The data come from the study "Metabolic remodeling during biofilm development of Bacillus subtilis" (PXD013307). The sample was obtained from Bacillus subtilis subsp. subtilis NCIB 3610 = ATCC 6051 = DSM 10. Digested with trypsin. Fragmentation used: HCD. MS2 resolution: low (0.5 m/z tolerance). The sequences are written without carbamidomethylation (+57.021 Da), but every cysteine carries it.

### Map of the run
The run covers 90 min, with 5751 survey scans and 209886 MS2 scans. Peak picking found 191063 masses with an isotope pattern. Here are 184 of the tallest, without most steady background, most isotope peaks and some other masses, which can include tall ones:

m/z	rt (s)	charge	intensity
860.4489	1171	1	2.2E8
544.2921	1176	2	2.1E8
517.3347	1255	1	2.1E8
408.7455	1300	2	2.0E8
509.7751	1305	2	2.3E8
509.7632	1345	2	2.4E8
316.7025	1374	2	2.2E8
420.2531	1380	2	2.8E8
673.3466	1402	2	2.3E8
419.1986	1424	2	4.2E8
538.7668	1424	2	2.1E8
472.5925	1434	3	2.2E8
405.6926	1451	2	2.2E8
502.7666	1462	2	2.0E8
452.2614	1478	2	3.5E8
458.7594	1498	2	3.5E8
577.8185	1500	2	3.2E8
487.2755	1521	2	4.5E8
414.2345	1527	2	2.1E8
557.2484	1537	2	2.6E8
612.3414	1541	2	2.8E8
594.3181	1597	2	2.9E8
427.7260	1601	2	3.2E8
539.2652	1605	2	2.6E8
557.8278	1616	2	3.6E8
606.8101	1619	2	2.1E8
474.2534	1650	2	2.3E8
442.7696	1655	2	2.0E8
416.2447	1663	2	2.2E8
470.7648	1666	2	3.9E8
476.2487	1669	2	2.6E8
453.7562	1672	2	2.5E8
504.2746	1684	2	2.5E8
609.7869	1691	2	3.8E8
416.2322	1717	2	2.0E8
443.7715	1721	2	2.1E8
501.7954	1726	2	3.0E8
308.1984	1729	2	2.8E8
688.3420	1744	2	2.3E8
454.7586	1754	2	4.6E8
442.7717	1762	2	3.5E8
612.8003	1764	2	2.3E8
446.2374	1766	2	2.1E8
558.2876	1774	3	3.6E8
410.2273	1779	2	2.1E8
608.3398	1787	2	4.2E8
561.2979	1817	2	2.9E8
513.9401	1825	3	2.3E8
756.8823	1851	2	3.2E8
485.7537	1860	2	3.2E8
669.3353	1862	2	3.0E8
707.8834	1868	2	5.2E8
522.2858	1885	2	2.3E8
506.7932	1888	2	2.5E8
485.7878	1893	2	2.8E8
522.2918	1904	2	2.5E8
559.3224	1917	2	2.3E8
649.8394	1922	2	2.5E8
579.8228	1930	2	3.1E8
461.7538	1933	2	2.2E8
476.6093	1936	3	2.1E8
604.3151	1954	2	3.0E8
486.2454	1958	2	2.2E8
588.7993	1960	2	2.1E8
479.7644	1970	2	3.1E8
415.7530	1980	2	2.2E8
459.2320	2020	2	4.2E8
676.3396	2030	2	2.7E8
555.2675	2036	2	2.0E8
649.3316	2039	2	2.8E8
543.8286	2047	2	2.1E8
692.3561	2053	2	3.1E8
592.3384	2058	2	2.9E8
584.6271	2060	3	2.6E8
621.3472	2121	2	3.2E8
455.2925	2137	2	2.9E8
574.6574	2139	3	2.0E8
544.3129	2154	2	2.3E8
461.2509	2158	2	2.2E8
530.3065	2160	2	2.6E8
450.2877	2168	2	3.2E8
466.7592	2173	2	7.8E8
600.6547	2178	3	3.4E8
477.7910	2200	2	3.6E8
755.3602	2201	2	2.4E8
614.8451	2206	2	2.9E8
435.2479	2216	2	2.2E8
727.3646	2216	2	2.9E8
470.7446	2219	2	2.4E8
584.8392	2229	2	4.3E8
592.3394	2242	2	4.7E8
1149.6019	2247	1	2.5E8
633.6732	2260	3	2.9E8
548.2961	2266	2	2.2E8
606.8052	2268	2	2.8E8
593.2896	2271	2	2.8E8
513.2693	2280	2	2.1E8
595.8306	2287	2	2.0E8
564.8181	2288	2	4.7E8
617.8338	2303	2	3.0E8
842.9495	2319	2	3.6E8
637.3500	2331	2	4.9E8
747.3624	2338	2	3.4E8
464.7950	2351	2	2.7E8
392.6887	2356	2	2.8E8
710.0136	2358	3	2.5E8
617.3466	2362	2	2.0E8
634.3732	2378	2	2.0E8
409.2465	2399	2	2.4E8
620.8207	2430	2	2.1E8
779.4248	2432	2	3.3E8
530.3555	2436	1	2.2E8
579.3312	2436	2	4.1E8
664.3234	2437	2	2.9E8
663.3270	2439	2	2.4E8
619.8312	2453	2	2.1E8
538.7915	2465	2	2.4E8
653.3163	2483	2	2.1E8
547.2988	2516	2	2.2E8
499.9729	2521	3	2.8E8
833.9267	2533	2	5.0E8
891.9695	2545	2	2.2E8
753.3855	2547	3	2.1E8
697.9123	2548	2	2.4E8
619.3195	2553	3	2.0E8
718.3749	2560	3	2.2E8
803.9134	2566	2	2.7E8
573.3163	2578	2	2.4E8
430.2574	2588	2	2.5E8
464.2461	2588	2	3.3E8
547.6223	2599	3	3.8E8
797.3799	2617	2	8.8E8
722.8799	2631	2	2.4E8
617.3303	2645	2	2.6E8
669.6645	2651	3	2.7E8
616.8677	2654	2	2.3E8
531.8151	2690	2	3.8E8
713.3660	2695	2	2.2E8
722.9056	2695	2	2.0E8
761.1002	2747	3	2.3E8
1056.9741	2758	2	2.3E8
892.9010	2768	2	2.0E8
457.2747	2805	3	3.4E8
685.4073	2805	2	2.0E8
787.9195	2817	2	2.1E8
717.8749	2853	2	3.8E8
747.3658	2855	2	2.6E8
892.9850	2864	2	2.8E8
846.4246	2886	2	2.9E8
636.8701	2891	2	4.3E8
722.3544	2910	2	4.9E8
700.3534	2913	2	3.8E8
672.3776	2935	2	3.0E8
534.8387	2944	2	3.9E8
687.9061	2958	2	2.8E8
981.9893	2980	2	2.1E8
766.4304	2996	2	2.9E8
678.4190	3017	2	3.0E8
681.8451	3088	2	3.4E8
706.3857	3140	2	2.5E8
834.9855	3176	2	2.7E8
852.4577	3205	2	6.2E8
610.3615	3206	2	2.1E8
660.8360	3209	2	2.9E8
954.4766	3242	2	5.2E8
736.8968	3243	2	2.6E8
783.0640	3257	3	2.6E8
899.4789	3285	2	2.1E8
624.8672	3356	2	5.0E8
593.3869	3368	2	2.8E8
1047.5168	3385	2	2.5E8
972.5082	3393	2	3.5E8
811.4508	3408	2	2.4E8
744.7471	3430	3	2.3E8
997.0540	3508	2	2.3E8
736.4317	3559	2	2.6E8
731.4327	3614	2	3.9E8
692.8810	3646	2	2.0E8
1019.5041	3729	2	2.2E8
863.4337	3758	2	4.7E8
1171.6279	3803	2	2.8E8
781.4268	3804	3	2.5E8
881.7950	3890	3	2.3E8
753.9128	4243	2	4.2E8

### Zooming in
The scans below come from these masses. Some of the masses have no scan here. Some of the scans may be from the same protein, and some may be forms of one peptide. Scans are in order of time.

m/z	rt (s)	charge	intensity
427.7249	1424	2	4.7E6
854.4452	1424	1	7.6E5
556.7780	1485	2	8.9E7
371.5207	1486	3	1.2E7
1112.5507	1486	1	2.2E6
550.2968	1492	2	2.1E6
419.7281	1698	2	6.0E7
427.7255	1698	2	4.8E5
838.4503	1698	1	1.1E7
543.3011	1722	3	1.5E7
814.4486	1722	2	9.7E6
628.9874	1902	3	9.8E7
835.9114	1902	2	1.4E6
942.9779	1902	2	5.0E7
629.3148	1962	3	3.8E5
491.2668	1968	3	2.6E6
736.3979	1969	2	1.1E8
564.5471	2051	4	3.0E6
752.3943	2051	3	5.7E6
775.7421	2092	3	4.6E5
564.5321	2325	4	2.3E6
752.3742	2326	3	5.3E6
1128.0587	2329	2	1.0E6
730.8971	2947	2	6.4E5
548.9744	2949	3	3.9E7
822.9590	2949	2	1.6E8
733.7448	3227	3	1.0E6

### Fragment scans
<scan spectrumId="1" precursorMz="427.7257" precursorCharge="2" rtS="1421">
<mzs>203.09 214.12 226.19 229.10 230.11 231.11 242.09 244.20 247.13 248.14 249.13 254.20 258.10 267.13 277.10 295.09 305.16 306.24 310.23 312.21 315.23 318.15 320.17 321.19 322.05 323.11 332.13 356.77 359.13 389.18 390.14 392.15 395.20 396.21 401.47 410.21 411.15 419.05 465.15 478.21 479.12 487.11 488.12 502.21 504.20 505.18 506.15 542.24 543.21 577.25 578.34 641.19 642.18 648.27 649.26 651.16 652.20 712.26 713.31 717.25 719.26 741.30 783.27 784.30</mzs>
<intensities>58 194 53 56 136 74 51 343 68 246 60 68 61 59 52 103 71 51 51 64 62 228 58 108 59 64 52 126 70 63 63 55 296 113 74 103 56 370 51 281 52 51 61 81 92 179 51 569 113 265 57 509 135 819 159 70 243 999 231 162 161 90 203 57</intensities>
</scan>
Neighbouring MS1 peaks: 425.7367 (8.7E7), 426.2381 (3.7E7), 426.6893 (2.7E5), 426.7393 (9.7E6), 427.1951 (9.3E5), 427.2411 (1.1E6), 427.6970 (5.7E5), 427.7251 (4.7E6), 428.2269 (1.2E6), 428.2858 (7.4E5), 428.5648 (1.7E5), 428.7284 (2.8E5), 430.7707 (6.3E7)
Rank 1: AAAVM(ox)FTK
Estimated probability: 99%
Protein: 2,3-dihydro-2,3-dihydroxybenzoate dehydrogenase (dhbA, P39071)
Annotated peaks: {"712.26": "y6", "542.24": "y4", "641.19": "y5", "419.05": "p-H2O(2+)", "395.20": "y3", "248.14": "y2", "713.31": "y6 13C", "783.27": "y7", "214.12": "b3", "230.11": "y2-H2O", "642.18": "y5 13C", "356.77": "y6(2+)", "543.21": "y4 13C", "396.21": "y3 13C", "321.19": "y5(2+)", "295.09": "b4-H2O", "784.30": "y7 13C", "392.15": "y7(2+)"}

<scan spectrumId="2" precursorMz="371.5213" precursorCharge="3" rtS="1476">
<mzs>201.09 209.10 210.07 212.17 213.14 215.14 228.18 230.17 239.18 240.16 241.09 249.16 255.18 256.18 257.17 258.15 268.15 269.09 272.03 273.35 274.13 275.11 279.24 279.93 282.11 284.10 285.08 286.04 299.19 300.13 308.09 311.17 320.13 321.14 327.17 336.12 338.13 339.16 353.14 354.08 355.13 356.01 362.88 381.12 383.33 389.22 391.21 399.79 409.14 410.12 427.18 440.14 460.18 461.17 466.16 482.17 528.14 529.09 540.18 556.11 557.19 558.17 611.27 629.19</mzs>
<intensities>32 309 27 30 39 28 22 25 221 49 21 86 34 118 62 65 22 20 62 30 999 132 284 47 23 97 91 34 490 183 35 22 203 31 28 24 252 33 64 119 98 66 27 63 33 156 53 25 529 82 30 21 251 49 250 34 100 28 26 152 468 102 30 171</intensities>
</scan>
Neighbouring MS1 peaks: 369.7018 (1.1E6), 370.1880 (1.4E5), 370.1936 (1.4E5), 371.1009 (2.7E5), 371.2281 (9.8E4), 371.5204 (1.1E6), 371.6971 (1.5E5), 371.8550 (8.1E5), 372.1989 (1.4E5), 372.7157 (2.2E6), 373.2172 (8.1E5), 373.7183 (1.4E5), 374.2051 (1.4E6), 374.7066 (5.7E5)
Rank 1: HAEAFPADVR
Estimated probability: 99%
Protein: 2,3-dihydro-2,3-dihydroxybenzoate dehydrogenase (dhbA, P39071)
Annotated peaks: {"274.13": "y2", "409.14": "b4", "557.19": "y5", "209.10": "b2", "279.24": "y5(2+)", "338.13": "b3", "460.18": "y4", "320.13": "b3-H2O", "389.22": "y3", "556.11": "b5", "256.18": "y2-H2O", "558.17": "y5 13C", "410.12": "b4 13C", "461.17": "y4 13C"}

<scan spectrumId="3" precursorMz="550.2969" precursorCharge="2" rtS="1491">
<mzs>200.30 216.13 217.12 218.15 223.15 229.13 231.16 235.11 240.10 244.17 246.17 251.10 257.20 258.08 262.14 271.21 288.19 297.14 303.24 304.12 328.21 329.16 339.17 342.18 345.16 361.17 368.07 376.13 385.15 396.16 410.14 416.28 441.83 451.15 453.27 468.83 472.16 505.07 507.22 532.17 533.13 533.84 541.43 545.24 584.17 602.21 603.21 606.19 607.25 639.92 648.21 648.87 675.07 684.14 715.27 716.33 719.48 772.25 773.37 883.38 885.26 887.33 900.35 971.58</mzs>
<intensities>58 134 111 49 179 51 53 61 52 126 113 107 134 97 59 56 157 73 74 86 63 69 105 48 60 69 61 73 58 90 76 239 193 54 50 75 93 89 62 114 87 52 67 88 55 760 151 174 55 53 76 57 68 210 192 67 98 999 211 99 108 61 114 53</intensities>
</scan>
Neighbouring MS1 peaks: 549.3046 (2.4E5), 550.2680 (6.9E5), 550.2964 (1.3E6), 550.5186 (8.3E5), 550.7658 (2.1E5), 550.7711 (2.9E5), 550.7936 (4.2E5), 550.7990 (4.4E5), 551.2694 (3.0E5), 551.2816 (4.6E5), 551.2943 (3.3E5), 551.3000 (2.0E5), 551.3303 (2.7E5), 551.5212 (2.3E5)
Rank 1: GAAQGIGEAVAR
Estimated probability: 99%
Protein: 2,3-dihydro-2,3-dihydroxybenzoate dehydrogenase (dhbA, P39071)
Annotated peaks: {"772.25": "y8", "602.21": "y6", "416.28": "y4", "773.37": "y8 13C", "684.14": "b8", "715.27": "y7", "603.21": "y6 13C", "900.35": "y9", "246.17": "y2", "883.38": "y9-NH3", "545.24": "y5", "716.33": "y7 13C", "368.07": "b5-NH3", "345.16": "y3", "385.15": "b5", "584.17": "y6-H2O", "971.58": "y10"}

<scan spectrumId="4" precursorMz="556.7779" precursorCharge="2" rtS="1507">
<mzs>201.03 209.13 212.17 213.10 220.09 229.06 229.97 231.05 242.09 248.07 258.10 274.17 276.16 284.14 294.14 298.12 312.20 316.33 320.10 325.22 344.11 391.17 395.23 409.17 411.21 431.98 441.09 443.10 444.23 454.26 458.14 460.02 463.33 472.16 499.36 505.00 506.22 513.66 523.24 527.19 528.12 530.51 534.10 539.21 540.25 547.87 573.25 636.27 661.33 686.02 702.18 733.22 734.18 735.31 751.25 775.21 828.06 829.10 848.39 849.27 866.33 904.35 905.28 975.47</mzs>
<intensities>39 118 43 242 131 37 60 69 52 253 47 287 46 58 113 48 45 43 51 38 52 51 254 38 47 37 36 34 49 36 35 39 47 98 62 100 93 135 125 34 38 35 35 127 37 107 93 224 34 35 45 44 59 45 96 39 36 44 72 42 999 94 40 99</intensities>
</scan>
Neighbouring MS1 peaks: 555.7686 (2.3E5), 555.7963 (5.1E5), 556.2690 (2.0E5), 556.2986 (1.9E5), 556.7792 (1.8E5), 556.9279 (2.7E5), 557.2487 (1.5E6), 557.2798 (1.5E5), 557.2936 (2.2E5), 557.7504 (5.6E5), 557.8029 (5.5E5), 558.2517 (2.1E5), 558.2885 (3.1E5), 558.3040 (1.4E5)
Same neutral mass as scan 2, in a different charge state. The peaks in common include that scan's b2, b4 and y2.
Rank 1: HAEAFPADVR
Estimated probability: 99%
Protein: 2,3-dihydro-2,3-dihydroxybenzoate dehydrogenase (dhbA, P39071)
Annotated peaks: {"274.17": "y2", "539.21": "y5-H2O or b5-NH3", "209.13": "b2", "547.87": "p-H2O(2+)", "975.47": "y9", "904.35": "y8", "391.17": "b4-H2O", "320.10": "b3-H2O", "905.28": "y8 13C", "409.17": "b4"}

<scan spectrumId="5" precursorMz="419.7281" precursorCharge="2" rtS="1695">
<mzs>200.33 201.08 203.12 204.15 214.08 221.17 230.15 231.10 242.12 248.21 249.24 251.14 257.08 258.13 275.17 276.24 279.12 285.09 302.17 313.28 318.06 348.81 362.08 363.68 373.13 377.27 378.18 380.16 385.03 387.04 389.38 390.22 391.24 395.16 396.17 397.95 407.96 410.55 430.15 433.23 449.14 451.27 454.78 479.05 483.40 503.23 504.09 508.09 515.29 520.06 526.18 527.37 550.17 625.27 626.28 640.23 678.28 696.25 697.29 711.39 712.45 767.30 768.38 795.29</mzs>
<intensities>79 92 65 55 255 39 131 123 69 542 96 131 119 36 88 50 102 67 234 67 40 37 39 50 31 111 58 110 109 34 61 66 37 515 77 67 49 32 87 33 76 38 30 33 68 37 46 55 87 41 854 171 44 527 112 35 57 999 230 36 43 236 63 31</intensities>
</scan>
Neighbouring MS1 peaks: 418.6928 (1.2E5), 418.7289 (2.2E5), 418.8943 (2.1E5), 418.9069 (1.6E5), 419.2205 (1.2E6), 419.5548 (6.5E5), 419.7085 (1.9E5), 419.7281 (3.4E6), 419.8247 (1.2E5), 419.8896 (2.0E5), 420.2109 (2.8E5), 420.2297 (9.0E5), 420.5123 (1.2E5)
Against scan 1, this peptide measures about 16.00 Da lighter. The peaks in common include that scan's b3, y2 and y3. Shifted by that mass: that scan's y4 to 526.18, y5 to 625.27, y6 to 696.25, y7 to 767.30.
Rank 1: AAAVMFTK
Estimated probability: 99%
Protein: 2,3-dihydro-2,3-dihydroxybenzoate dehydrogenase (dhbA, P39071)
Annotated peaks: {"696.25": "y6", "526.18": "y4", "248.21": "y2", "625.27": "y5", "395.16": "y3", "214.08": "b3", "767.30": "y7", "697.29": "y6 13C", "527.37": "y4 13C", "230.15": "y2-H2O", "626.28": "y5 13C", "396.17": "y3 13C", "285.09": "a4", "768.38": "y7 13C", "678.28": "y6-H2O"}

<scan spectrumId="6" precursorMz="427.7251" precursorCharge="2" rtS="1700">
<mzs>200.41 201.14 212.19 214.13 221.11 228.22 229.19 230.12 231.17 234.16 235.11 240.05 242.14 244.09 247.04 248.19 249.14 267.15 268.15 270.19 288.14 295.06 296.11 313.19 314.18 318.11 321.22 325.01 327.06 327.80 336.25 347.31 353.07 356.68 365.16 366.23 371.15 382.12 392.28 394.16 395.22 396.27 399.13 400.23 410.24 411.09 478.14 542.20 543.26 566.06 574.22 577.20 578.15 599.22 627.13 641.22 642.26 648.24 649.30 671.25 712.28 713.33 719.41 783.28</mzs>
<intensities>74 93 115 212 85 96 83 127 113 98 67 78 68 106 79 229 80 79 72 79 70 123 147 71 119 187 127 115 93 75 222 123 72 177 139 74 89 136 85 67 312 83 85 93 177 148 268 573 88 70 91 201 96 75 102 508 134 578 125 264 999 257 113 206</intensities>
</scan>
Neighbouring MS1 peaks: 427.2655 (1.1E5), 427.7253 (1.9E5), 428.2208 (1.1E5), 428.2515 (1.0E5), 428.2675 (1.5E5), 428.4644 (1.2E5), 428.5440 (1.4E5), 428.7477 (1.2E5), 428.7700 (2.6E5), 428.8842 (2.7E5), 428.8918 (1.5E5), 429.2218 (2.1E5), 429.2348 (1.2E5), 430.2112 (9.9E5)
Same precursor as scan 1, but 5 min later. Recurring here: that scan's y3, y4, y5, y5(2+), y6, y6(2+), y7 and y7(2+).
Rank 1: AAAVM(ox)FTK
Estimated probability: 99%
Protein: 2,3-dihydro-2,3-dihydroxybenzoate dehydrogenase (dhbA, P39071)
Annotated peaks: {"712.28": "y6", "542.20": "y4", "641.22": "y5", "395.22": "y3", "713.33": "y6 13C", "248.19": "y2", "214.13": "b3", "783.28": "y7", "356.68": "y6(2+)", "642.26": "y5 13C", "321.22": "y5(2+)", "230.12": "y2-H2O", "295.06": "b4-H2O", "543.26": "y4 13C", "392.28": "y7(2+)", "396.27": "y3 13C", "313.19": "b4"}

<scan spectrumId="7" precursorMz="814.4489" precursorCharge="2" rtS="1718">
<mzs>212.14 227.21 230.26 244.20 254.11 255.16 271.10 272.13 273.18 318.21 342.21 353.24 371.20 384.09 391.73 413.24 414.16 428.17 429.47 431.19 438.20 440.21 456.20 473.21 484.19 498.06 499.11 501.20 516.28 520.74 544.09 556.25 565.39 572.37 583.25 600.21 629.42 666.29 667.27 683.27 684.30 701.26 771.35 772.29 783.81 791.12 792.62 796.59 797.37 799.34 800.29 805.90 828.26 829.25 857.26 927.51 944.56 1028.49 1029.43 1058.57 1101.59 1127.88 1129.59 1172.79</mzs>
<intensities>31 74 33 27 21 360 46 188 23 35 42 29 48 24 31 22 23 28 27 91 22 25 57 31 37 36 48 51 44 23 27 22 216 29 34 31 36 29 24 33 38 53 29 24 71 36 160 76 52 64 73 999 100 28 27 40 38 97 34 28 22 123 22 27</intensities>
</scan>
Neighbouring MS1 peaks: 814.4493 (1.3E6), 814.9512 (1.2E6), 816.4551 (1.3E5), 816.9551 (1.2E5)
Rank 1: RSGSIVTVGSNAAGVPR
Estimated probability: 99%
Protein: 2,3-dihydro-2,3-dihydroxybenzoate dehydrogenase (dhbA, P39071)
Annotated peaks: {"255.16": "y2-NH3", "565.39": "b12(2+)", "272.13": "y2", "1127.88": "y12", "828.26": "y9", "1028.49": "y11", "800.29": "b8", "701.26": "b7", "501.20": "b5", "499.11": "y5", "944.56": "b10", "484.19": "b5-NH3", "583.25": "b6-NH3", "1029.43": "y11 13C", "683.27": "b7-H2O", "473.21": "a5", "600.21": "b6", "666.29": "y7-H2O", "353.24": "y3-H2O", "771.35": "y8", "572.37": "a6", "1058.57": "b11", "829.25": "y9 13C", "428.17": "y4", "244.20": "b2", "1129.59": "b12", "254.11": "y2-H2O"}

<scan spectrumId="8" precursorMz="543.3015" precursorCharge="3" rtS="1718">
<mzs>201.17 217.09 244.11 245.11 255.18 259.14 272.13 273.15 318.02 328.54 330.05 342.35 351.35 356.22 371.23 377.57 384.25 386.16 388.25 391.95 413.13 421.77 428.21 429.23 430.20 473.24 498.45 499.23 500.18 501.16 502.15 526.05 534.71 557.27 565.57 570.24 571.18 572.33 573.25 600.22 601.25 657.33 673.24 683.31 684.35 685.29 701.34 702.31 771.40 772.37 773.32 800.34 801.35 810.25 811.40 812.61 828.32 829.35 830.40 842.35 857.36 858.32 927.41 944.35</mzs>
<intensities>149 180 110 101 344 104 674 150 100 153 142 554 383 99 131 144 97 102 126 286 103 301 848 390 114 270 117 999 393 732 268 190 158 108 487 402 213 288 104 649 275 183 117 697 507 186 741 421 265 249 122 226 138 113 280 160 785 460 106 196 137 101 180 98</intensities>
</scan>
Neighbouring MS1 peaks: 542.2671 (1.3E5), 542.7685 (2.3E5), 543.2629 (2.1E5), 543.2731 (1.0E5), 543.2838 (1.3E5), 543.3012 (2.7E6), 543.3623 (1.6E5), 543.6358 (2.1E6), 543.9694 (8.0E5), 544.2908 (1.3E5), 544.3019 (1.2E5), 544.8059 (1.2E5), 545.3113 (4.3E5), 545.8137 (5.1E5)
The same neutral mass as scan 7, in a different charge state and at about the same time. Shared peaks include scan 7's b7, b8, b12(2+), y2, y4, y5, y8 and y9.
Rank 1: RSGSIVTVGSNAAGVPR
Estimated probability: 99%
Protein: 2,3-dihydro-2,3-dihydroxybenzoate dehydrogenase (dhbA, P39071)
Annotated peaks: {"499.23": "y5", "428.21": "y4", "828.32": "y9", "701.34": "b7", "501.16": "b5", "683.31": "b7-H2O", "272.13": "y2", "600.22": "b6", "684.35": "y7", "565.57": "b12(2+)", "829.35": "y9 13C", "702.31": "b7 13C", "570.24": "y6", "500.18": "y5 13C", "351.35": "b7(2+)", "572.33": "a6", "601.25": "b6 13C", "473.24": "a5 or b10(2+)", "502.15": "b5 13C", "771.40": "y8", "800.34": "b8", "685.29": "y7 13C", "927.41": "y10", "801.35": "b8 13C", "857.36": "b9", "371.23": "y3", "388.25": "b4", "244.11": "b2", "386.16": "y8(2+)"}

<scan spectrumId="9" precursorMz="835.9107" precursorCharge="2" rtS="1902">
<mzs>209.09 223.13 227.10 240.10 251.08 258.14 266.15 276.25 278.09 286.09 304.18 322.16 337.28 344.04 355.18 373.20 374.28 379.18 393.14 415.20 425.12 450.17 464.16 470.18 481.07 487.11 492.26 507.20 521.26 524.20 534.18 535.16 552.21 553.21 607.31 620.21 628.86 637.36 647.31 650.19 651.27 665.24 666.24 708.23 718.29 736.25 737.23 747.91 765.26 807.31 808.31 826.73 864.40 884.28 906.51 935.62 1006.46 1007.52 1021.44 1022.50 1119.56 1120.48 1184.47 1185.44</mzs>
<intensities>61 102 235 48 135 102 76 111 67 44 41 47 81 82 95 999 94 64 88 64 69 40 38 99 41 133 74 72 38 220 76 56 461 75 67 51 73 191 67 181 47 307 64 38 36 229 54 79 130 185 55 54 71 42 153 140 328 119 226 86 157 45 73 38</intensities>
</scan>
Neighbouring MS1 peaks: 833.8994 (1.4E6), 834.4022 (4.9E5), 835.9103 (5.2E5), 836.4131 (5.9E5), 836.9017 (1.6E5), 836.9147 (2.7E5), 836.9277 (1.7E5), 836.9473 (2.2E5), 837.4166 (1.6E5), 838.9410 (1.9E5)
Rank 1: ASQGAHIAAVDYNPEK
Estimated probability: 99%
Protein: 2,3-dihydro-2,3-dihydroxybenzoate dehydrogenase (dhbA, P39071)
Annotated peaks: {"373.20": "y3", "552.21": "b6", "1006.46": "y9", "665.24": "b7", "736.25": "b8", "1021.44": "b11", "524.20": "a6", "637.36": "a7", "807.31": "b9", "650.19": "y5", "1119.56": "y10", "906.51": "b10", "487.11": "y4", "765.26": "y6", "1007.52": "y9 13C", "276.25": "y2", "258.14": "y2-H2O", "470.18": "y4-NH3", "355.18": "y3-H2O", "374.28": "y3 13C", "1022.50": "b11 13C", "344.04": "b4", "534.18": "b6-H2O", "553.21": "b6 13C", "628.86": "y11(2+)", "1184.47": "b12", "864.40": "y7", "647.31": "b7-H2O", "415.20": "b5", "666.24": "b7 13C", "808.31": "b9 13C", "737.23": "b8 13C", "651.27": "y5 13C", "1120.48": "y10 13C", "1185.44": "b12 13C", "718.29": "b8-H2O"}

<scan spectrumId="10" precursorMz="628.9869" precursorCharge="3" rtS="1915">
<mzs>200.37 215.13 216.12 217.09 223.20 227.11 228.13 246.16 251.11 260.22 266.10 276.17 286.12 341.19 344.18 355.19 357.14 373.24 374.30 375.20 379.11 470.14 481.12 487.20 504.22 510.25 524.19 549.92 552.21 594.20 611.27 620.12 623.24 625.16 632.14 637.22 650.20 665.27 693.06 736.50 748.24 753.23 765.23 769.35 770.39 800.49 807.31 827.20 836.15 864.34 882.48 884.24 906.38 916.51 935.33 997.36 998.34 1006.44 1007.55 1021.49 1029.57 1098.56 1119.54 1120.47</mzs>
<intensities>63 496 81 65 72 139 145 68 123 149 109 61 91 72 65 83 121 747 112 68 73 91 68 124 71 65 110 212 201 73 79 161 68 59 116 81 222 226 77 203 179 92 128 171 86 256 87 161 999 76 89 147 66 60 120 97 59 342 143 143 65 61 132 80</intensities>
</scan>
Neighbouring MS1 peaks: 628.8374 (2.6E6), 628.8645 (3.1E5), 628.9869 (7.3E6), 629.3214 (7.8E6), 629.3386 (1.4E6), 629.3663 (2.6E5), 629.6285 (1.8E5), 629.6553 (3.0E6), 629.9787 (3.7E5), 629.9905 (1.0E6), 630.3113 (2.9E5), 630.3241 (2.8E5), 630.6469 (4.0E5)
Against scan 9, this peptide measures about 214.13 Da heavier. The two peak together, so the shorter may have broken off the longer in the ion source. Recurring here: scan 9's y2, y4, y5, y6, y7, y9 and y10. Moved by the same mass: that scan's b9 to 1021.49 (b11 here).
Rank 1: TLASQGAHIAAVDYNPEK
Estimated probability: 99%
Protein: 2,3-dihydro-2,3-dihydroxybenzoate dehydrogenase (dhbA, P39071)
Annotated peaks: {"836.15": "y16(2+)", "373.24": "y3 or b4", "215.13": "b2", "1006.44": "y9", "800.49": "y15(2+)", "650.20": "y5", "1007.55": "y9 13C", "1021.49": "b11", "1119.54": "y10", "765.23": "y6", "487.20": "y4", "935.33": "y8", "286.12": "b3", "470.14": "y4-NH3", "355.19": "b4-H2O or y3-H2O", "611.27": "b7-H2O", "693.06": "y13(2+)", "864.34": "y7", "276.17": "y2"}

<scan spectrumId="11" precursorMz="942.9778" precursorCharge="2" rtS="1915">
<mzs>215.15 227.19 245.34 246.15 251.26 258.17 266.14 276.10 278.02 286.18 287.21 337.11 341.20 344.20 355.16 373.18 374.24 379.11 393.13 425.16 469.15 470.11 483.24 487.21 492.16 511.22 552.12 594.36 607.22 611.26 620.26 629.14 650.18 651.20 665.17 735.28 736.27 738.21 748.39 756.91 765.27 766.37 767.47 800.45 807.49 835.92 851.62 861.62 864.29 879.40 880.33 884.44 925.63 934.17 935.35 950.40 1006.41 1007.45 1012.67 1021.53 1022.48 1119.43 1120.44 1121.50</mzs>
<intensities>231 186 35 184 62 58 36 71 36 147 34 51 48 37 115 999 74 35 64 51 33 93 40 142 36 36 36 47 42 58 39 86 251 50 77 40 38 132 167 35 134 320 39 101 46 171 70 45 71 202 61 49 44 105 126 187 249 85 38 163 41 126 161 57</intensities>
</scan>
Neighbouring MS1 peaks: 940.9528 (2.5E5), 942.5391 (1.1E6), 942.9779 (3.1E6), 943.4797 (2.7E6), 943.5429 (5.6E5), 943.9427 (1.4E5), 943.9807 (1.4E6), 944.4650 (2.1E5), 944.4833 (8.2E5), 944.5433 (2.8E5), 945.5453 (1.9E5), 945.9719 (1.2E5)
Same neutral mass as scan 10, at another charge and at about the same time. Recurring here: scan 10's y5, y6, y7, y8, y9, y10, y15(2+) and y16(2+).
Rank 1: TLASQGAHIAAVDYNPEK
Estimated probability: 99%
Protein: 2,3-dihydro-2,3-dihydroxybenzoate dehydrogenase (dhbA, P39071)
Annotated peaks: {"373.18": "y3 or b4", "766.37": "b8", "650.18": "y5", "1006.41": "y9", "215.15": "b2", "879.40": "b9", "950.40": "b10", "835.92": "y16(2+)", "1021.53": "b11", "1120.44": "b12", "286.18": "b3", "487.21": "y4", "765.27": "y6", "1119.43": "y10", "935.35": "y8", "355.16": "b4-H2O or y3-H2O", "934.17": "p-H2O(2+)", "800.45": "y15(2+)", "470.11": "y4-NH3", "629.14": "b7 or y11(2+)", "1007.45": "y9 13C", "864.29": "y7", "276.10": "y2", "880.33": "b9 13C", "611.26": "b7-H2O", "1121.50": "b12 13C", "651.20": "y5 13C", "1022.48": "b11 13C", "483.24": "b5-H2O", "767.47": "b8 13C", "469.15": "y4-H2O"}

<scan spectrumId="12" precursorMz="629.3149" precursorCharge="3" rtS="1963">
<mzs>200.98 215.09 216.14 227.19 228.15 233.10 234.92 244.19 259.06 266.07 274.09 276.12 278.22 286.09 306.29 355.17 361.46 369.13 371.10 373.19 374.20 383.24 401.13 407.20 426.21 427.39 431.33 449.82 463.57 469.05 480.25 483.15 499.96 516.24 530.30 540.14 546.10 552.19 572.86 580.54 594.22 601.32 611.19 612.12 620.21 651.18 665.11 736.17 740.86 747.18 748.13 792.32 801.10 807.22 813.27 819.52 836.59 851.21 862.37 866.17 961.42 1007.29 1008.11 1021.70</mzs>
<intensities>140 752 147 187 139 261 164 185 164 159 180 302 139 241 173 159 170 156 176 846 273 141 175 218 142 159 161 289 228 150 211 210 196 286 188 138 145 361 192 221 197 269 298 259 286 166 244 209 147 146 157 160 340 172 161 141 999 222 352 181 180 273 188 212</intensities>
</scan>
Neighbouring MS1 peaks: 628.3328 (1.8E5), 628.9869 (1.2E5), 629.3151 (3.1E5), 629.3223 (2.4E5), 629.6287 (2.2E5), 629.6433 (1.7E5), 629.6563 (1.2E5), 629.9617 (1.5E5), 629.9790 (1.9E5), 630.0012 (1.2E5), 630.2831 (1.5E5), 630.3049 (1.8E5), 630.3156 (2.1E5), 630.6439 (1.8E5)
Relative to scan 11, the neutral mass is about 0.98 Da heavier. The peaks in common include scan 11's b2, b3 and y2.
Rank 1: TLASQGAHIAAVDYN(deam)PEK
Estimated probability: 90%
Protein: 2,3-dihydro-2,3-dihydroxybenzoate dehydrogenase (dhbA, P39071)
Annotated peaks: {"836.59": "y16(2+)", "373.19": "y3 or b4", "215.09": "b2", "801.10": "y15(2+)", "276.12": "y2", "601.32": "a7", "286.09": "b3", "530.30": "a6", "651.18": "y5", "259.06": "y2-NH3", "431.33": "b9-H2O(2+)", "355.17": "b4-H2O or y3-H2O"}

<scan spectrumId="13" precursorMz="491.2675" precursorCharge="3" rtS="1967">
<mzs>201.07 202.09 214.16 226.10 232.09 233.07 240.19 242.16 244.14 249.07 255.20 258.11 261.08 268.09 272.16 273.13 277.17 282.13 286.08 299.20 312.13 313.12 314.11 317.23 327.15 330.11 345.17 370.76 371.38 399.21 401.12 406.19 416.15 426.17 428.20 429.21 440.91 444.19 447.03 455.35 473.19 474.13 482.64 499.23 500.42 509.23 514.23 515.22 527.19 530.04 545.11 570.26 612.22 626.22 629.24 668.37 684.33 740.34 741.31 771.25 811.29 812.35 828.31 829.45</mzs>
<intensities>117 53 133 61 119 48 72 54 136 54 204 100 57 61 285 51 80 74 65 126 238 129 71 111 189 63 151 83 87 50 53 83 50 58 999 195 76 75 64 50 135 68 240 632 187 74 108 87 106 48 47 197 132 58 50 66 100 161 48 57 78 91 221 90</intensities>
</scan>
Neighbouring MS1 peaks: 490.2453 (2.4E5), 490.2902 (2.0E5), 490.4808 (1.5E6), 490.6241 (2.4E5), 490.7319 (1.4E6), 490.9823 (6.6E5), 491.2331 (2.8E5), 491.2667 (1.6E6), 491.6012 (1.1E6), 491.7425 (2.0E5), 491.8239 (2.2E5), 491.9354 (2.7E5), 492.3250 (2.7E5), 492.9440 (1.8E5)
Relative to scan 8, the neutral mass is about 156.10 Da lighter. Shared peaks include scan 8's y2, y4, y5, y6, y7 and y9. Shifted by that mass: that scan's b4 to 232.09 (b3 here), b5 to 345.17 (b4 here), b6 to 444.19 (b5 here).
Rank 1: SGSIVTVGSNAAGVPR
Estimated probability: 99%
Protein: 2,3-dihydro-2,3-dihydroxybenzoate dehydrogenase (dhbA, P39071)
Annotated peaks: {"428.20": "y4", "499.23": "y5", "272.16": "y2", "828.31": "y9", "570.26": "y6", "429.21": "y4 13C", "327.15": "b4-H2O", "500.42": "y5 13C", "345.17": "b4", "232.09": "b3", "527.19": "b6-H2O", "684.33": "y7", "829.45": "y9 13C", "444.19": "b5", "426.17": "b5-H2O"}

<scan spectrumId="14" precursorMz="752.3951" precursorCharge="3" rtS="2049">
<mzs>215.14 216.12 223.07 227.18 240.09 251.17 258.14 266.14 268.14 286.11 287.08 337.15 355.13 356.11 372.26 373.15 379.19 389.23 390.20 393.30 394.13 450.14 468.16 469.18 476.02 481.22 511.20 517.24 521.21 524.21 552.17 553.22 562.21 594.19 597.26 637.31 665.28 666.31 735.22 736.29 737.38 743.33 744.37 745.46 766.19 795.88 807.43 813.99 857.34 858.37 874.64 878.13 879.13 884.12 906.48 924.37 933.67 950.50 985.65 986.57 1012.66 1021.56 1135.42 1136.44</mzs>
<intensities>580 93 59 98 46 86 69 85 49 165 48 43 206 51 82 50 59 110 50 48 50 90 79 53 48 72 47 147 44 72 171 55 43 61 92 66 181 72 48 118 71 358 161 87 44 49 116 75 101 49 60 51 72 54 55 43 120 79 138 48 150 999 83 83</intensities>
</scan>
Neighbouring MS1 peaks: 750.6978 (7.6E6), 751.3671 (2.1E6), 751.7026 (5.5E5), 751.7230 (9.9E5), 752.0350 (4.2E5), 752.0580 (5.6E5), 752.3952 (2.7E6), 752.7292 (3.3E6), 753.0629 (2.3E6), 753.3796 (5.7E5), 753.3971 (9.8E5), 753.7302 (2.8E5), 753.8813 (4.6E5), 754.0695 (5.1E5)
Against scan 11, this peptide measures about 370.22 Da heavier. Shared peaks include scan 11's b2, b3, b8 and b10. Moved by the same mass, divided by the ion's charge: scan 11's y4 to 857.34 (y7 here), y6 to 1135.42 (y9 here), y15(2+) to 985.65 (y18(2+) here).
Rank 1: TLASQGAHIAAVDYNPEKLEK
Estimated probability: 99%
Protein: 2,3-dihydro-2,3-dihydroxybenzoate dehydrogenase (dhbA, P39071)
Annotated peaks: {"215.14": "b2", "743.33": "y6", "355.13": "b4-H2O", "552.17": "b12-H2O(2+) or b12-NH3(2+)", "286.11": "b3", "744.37": "y6 13C", "517.24": "y4", "985.65": "y18(2+)", "736.29": "y13-H2O(2+)", "389.23": "y3", "857.34": "y7", "251.17": "b5(2+)", "1135.42": "y9", "372.26": "y6(2+) or y3-NH3", "950.50": "b10", "813.99": "y14(2+)", "356.11": "b4-H2O 13C", "878.13": "y16(2+)", "268.14": "b3-H2O", "858.37": "y7 13C", "766.19": "b8"}

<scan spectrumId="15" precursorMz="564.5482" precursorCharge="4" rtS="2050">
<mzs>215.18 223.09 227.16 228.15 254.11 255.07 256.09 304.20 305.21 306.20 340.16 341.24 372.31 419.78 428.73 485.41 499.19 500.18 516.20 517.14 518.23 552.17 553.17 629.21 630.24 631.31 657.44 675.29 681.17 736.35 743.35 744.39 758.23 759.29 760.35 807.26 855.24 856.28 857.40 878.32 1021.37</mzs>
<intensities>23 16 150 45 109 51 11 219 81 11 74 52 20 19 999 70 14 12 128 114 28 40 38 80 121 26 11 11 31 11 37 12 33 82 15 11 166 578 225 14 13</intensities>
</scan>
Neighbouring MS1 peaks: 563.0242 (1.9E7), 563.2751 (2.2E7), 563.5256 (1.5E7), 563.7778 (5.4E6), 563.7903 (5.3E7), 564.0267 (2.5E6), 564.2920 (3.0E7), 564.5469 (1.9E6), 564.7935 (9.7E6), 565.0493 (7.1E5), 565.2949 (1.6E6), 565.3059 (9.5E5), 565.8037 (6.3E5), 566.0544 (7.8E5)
Rank 1: TLASQGAHIAAVDYNPEKLEK
Estimated probability: 90%
Protein: 2,3-dihydro-2,3-dihydroxybenzoate dehydrogenase (dhbA, P39071)
Annotated peaks: {"629.21": "b7", "743.35": "y6", "681.17": "y19(3+)", "215.18": "b2", "744.39": "y6 13C"}

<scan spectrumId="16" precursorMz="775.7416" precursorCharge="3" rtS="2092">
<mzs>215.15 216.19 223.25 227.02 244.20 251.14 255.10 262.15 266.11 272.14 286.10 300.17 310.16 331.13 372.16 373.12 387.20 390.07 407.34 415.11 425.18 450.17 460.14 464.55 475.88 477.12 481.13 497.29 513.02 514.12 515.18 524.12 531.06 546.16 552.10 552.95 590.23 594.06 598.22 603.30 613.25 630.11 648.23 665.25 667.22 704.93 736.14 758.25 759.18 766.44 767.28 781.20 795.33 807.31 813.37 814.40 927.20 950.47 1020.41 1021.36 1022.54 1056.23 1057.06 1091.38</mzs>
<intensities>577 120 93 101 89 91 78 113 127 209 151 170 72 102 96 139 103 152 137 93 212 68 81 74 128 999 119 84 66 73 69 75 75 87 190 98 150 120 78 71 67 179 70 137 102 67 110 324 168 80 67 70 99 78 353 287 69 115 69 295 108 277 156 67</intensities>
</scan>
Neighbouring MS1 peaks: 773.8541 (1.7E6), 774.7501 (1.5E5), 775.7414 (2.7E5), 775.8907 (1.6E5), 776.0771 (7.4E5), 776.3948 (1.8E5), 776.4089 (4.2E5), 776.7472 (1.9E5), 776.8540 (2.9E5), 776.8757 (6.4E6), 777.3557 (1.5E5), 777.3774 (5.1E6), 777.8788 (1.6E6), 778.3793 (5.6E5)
Compared with scan 14, this peptide measures about 70.04 Da heavier. The peaks in common include that scan's b2, b3, b8 and b10. Moved by the same mass, divided by the ion's charge: scan 14's y6 to 813.37, y18(2+) to 1020.41.
Rank 1: TLASQGAHIAAVDYNPEK(but)LEK
Estimated probability: 75%
Protein: 2,3-dihydro-2,3-dihydroxybenzoate dehydrogenase (dhbA, P39071), if the peptide is right
Annotated peaks: {"477.12": "y12-H2O(3+)", "215.15": "b2", "813.37": "y6", "1021.36": "b11", "1056.23": "y19(2+)", "286.10": "b3", "590.23": "y15(3+)", "373.12": "b4", "407.34": "y6(2+)", "475.88": "b10(2+)", "950.47": "b10", "1022.54": "b11 13C", "372.16": "y3-NH3", "766.44": "b8", "1020.41": "y18(2+)"}

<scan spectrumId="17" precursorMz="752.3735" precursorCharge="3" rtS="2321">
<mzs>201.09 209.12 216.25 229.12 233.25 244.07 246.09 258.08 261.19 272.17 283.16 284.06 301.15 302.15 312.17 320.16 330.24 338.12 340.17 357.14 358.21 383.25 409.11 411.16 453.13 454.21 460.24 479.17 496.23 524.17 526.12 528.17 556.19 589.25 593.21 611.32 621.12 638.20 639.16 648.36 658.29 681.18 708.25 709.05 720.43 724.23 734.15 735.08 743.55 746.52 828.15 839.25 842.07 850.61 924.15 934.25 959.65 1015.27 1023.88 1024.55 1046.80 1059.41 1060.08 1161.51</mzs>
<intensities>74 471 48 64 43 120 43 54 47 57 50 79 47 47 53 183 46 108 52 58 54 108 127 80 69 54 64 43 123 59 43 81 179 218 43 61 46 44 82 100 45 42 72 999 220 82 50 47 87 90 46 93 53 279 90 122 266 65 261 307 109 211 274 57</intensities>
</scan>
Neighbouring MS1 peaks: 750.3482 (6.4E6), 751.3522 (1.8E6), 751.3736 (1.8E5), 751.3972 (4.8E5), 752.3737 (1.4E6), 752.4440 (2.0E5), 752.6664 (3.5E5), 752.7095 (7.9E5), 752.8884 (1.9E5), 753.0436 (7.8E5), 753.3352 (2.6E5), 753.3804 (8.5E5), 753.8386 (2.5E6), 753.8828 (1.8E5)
Compared with scan 2, the neutral mass is about 1142.56 Da heavier. The peaks in common include that scan's b2, b3, b4 and b5. Moved by the same mass, divided by the ion's charge: that scan's y5(2+) to 850.61 (y16(2+) here).
Rank 1: HAEAFPADVRDSAAIDEITAR
Estimated probability: 99%
Protein: 2,3-dihydro-2,3-dihydroxybenzoate dehydrogenase (dhbA, P39071)
Annotated peaks: {"709.05": "y13(2+)", "209.12": "b2", "850.61": "y16(2+)", "959.65": "y18(2+)", "1023.88": "y19(2+)", "589.25": "y5", "1059.41": "y20(2+)", "320.16": "b3-H2O", "556.19": "b5", "409.11": "b4", "338.12": "b3", "839.25": "b8", "746.52": "p-H2O(3+)", "924.15": "y17(2+)", "724.23": "b7", "229.12": "y2-NH3", "460.24": "y4", "1161.51": "y11", "330.24": "y3-NH3", "246.09": "y2"}

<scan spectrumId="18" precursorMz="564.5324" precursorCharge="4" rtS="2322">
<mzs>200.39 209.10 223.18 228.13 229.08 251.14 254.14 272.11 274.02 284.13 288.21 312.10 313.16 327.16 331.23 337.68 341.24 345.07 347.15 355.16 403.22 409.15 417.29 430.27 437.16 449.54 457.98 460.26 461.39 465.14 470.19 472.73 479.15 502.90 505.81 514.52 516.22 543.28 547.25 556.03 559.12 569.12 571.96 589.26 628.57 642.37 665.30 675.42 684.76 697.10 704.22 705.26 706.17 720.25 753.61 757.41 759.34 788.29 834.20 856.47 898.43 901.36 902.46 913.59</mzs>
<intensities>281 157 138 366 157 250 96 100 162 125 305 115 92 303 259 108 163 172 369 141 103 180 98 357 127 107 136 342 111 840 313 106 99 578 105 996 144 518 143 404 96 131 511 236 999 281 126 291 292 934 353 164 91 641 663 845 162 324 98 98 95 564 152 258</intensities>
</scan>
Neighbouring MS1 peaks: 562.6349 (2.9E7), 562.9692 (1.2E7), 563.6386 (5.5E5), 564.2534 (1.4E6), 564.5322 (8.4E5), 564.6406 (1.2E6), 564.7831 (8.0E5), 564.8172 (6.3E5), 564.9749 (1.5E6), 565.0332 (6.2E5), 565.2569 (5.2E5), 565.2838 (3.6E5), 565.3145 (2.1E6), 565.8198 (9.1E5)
Same neutral mass as scan 17, in a different charge state and at about the same time. Recurring here: that scan's b2, b4, b5, y4 and y5.
Rank 1: HAEAFPADVRDSAAIDEITAR
Estimated probability: 99%
Protein: 2,3-dihydro-2,3-dihydroxybenzoate dehydrogenase (dhbA, P39071)
Annotated peaks: {"720.25": "b14(2+)", "556.03": "b5", "347.15": "y3", "228.13": "y2-H2O", "704.22": "y6", "460.26": "y4", "327.16": "b6(2+)", "675.42": "b13-H2O(2+)", "589.26": "y5", "409.15": "b4", "705.26": "y6 13C", "209.10": "b2", "461.39": "y4 13C", "834.20": "b16(2+)", "898.43": "b17(2+)"}

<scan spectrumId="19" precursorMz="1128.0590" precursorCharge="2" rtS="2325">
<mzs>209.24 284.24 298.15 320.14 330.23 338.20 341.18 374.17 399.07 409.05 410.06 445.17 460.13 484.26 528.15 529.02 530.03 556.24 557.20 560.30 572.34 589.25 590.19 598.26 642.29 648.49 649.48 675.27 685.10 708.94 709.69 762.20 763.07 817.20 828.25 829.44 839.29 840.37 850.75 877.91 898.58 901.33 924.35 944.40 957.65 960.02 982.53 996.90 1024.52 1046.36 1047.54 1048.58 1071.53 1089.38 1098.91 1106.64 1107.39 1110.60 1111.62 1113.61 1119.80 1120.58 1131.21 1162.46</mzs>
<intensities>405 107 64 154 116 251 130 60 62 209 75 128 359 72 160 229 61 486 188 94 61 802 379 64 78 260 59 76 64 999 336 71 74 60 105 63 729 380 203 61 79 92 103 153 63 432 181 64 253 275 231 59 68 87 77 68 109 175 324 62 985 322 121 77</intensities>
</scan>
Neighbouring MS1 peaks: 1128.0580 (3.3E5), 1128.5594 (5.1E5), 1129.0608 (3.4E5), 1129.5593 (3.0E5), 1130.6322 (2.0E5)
The same neutral mass as scan 18, in a different charge state and at about the same time. Recurring here: that scan's b2, b4, b5, y4 and y5.
Rank 1: HAEAFPADVRDSAAIDEITAR
Estimated probability: 99%
Protein: 2,3-dihydro-2,3-dihydroxybenzoate dehydrogenase (dhbA, P39071)
Annotated peaks: {"708.94": "y13(2+)", "1119.80": "p-NH3(2+)", "589.25": "y5", "839.29": "b8", "556.24": "b5", "209.24": "b2", "840.37": "b8 13C", "590.19": "y5 13C", "460.13": "y4", "1046.36": "y10", "338.20": "b3", "1047.54": "y10 13C", "409.05": "b4", "850.75": "y16(2+)", "557.20": "b5 13C", "528.15": "a5", "320.14": "b3-H2O", "330.23": "y3-NH3", "924.35": "y17(2+)", "410.06": "b4 13C", "817.20": "y7"}

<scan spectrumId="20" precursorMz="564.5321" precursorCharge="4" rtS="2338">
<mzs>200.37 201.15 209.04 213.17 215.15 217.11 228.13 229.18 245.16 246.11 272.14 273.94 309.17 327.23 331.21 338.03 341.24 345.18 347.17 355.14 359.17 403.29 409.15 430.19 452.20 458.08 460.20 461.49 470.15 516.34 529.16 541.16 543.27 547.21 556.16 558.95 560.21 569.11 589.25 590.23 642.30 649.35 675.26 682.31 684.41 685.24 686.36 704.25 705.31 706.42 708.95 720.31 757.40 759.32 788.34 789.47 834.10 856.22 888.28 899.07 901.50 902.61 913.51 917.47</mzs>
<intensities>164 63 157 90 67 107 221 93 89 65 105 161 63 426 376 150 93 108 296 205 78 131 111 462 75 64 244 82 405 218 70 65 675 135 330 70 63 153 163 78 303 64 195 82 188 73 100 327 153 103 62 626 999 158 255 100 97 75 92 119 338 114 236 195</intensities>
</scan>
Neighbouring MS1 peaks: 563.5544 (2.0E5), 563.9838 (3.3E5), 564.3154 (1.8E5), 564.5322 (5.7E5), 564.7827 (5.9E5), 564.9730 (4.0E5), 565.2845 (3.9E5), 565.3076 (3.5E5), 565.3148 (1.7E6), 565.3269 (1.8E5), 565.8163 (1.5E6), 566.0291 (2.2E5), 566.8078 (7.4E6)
Same neutral mass as scan 17, in a different charge state and at about the same time. The peaks in common include that scan's b2, b3, b4, b5, y4, y5 and y13(2+).
Rank 1: HAEAFPADVRDSAAIDEITAR
Estimated probability: 99%
Protein: 2,3-dihydro-2,3-dihydroxybenzoate dehydrogenase (dhbA, P39071)
Annotated peaks: {"720.31": "b14(2+)", "327.23": "b6(2+)", "470.15": "b9(2+)", "556.16": "b5", "704.25": "y6", "347.17": "y3", "460.20": "y4", "675.26": "b13-H2O(2+)", "684.41": "b13(2+)", "589.25": "y5", "209.04": "b2", "705.31": "y6 13C", "338.03": "b3", "409.15": "b4", "834.10": "b16(2+)", "888.28": "y8", "590.23": "y5 13C", "708.95": "y13(2+)"}

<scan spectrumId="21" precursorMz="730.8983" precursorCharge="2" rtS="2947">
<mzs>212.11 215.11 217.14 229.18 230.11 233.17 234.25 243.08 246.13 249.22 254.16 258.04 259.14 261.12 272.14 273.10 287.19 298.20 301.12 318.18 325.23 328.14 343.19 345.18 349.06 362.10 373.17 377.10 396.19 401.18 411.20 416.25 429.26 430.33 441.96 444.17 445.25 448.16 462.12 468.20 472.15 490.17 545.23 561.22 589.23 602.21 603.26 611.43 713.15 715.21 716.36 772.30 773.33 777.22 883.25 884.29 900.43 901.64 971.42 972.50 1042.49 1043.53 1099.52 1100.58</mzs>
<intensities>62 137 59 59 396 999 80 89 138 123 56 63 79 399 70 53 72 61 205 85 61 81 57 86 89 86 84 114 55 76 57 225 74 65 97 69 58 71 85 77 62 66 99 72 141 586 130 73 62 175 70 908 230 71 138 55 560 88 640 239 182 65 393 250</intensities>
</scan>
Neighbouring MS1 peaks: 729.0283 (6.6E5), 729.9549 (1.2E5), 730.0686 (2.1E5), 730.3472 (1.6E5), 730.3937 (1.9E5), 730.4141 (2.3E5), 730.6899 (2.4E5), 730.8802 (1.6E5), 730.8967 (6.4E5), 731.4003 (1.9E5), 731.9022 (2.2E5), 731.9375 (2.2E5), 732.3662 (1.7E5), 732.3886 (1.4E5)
Compared with scan 3, this peptide measures about 361.20 Da heavier. Shared peaks include scan 3's y3, y4, y5, y6, y7, y8, y9 and y10.
Rank 1: FITGAAQGIGEAVAR
Estimated probability: 99%
Protein: 2,3-dihydro-2,3-dihydroxybenzoate dehydrogenase (dhbA, P39071)
Annotated peaks: {"233.17": "a2", "772.30": "y8", "971.42": "y10", "602.21": "y6", "900.43": "y9", "261.12": "b2", "1099.52": "y12", "1100.58": "y12 13C", "972.50": "y10 13C", "773.33": "y8 13C", "416.25": "y4", "1042.49": "y11", "715.21": "y7", "246.13": "y2", "603.26": "y6 13C", "545.23": "y5", "243.08": "b2-H2O", "362.10": "b3", "345.18": "y3", "462.12": "a5", "328.14": "y3-NH3", "401.18": "b4-H2O", "561.22": "b6", "716.36": "y7 13C", "490.17": "b5", "1043.53": "y11 13C", "472.15": "b5-H2O"}

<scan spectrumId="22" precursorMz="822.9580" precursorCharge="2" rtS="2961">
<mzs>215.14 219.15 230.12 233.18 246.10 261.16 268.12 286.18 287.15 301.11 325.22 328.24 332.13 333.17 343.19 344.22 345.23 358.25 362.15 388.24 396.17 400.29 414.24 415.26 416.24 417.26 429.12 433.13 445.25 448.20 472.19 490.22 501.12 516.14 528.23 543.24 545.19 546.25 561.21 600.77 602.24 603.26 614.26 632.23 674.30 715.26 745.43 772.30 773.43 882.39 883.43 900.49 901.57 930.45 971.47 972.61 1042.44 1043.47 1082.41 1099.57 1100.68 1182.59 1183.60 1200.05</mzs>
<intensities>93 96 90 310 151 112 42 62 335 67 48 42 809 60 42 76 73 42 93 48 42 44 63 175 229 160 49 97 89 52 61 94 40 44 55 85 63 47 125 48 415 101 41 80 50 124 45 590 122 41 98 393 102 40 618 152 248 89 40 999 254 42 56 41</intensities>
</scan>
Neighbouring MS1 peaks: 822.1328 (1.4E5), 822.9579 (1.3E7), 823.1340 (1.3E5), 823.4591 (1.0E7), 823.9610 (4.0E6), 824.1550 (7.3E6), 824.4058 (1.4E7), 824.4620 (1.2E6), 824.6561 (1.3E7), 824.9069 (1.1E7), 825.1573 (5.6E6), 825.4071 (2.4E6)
Relative to scan 21, the neutral mass is about 184.12 Da heavier. The peaks in common include scan 21's y5, y6, y7, y8, y9, y10, y11 and y12. Moved by the same mass: that scan's b2 to 445.25 (b4 here), b3 to 546.25 (b5 here), b5 to 674.30 (b7 here), b6 to 745.43 (b8 here).
Rank 1: IAFITGAAQGIGEAVAR
Estimated probability: 99%
Protein: 2,3-dihydro-2,3-dihydroxybenzoate dehydrogenase (dhbA, P39071)
Annotated peaks: {"1099.57": "y12", "332.13": "b3", "971.47": "y10", "772.30": "y8", "602.24": "y6", "900.49": "y9", "1100.68": "y12 13C", "1042.44": "y11", "416.24": "y4", "972.61": "y10 13C", "246.10": "y2", "715.26": "y7", "773.43": "y8 13C", "901.57": "y9 13C", "603.26": "b6", "883.43": "y9-NH3", "445.25": "b4", "545.19": "y5", "1183.60": "y13-NH3", "674.30": "b7", "600.77": "y13(2+)", "546.25": "b5", "745.43": "b8", "1182.59": "y13-H2O", "328.24": "y3-NH3", "882.39": "y9-H2O", "930.45": "b10"}

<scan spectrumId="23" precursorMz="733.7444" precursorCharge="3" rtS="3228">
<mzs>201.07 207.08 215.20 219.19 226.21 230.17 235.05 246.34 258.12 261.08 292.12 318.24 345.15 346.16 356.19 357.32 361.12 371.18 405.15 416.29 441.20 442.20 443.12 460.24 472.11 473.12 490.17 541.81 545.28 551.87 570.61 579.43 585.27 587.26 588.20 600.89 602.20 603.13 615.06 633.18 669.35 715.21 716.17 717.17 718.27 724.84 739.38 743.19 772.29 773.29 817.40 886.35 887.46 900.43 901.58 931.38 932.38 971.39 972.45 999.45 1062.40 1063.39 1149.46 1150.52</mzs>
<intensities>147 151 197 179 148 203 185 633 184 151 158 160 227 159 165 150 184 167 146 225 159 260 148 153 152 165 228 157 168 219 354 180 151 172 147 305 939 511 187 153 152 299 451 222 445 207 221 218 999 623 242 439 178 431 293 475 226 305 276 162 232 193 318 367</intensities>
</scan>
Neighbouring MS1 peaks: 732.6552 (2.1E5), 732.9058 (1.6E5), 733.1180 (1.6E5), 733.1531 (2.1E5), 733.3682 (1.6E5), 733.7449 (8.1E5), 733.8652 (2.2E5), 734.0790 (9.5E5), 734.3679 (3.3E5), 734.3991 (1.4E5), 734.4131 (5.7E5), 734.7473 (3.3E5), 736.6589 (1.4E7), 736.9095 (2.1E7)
Rank 1: GIEGK(but)IAFITGAAQGIGEAVAR
Estimated probability: 40%
Protein: 2,3-dihydro-2,3-dihydroxybenzoate dehydrogenase (dhbA, P39071), if the peptide is right
Annotated peaks: {"772.29": "y8", "602.20": "y6", "773.29": "y8 13C", "886.35": "b8", "900.43": "y9", "971.39": "y10", "600.89": "y13(2+)", "715.21": "y7", "901.58": "y9 13C", "345.15": "y3", "416.29": "y4", "739.38": "b7", "615.06": "b12(2+) or y18(3+)", "579.43": "b11(2+)", "887.46": "b8 13C", "545.28": "y5", "999.45": "b9"}

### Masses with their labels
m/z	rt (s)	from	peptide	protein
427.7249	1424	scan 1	AAAVM(ox)FTK	dhbA
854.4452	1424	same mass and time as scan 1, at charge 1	AAAVM(ox)FTK	dhbA
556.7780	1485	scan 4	HAEAFPADVR	dhbA
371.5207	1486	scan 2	HAEAFPADVR	dhbA
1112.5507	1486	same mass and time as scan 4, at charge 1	HAEAFPADVR	dhbA
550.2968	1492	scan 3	GAAQGIGEAVAR	dhbA
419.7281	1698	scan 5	AAAVMFTK	dhbA
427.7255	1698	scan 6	AAAVM(ox)FTK	dhbA
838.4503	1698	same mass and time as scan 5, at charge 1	AAAVMFTK	dhbA
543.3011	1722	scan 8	RSGSIVTVGSNAAGVPR	dhbA
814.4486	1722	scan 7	RSGSIVTVGSNAAGVPR	dhbA
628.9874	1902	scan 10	TLASQGAHIAAVDYNPEK	dhbA
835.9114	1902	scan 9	ASQGAHIAAVDYNPEK	dhbA
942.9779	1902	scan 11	TLASQGAHIAAVDYNPEK	dhbA
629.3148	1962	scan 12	TLASQGAHIAAVDYN(deam)PEK	dhbA
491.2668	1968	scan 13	SGSIVTVGSNAAGVPR	dhbA
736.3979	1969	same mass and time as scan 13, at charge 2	SGSIVTVGSNAAGVPR	dhbA
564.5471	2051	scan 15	TLASQGAHIAAVDYNPEKLEK	dhbA
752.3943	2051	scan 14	TLASQGAHIAAVDYNPEKLEK	dhbA
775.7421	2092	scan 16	TLASQGAHIAAVDYNPEK(but)LEK (uncertain)	dhbA, if the peptide is right
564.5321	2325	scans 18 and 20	HAEAFPADVRDSAAIDEITAR	dhbA
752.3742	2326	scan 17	HAEAFPADVRDSAAIDEITAR	dhbA
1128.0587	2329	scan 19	HAEAFPADVRDSAAIDEITAR	dhbA
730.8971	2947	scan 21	FITGAAQGIGEAVAR	dhbA
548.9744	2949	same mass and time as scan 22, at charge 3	IAFITGAAQGIGEAVAR	dhbA
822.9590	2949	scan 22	IAFITGAAQGIGEAVAR	dhbA
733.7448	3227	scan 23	GIEGK(but)IAFITGAAQGIGEAVAR (only a guess)	dhbA, if the peptide is right

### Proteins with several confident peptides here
- Scans 1, 2, 3, 4, 5, 6, 7, 8, 9, 10, 11, 12, 13, 14, 15, 17, 18, 19, 20, 21 and 22: 11 peptides of 2,3-dihydro-2,3-dihydroxybenzoate dehydrogenase (dhbA, P39071). These scans cover residues 10-47, 58-78, 135-151 and 162-169 of its 261 residues. Scans 16 and 23 may belong here too.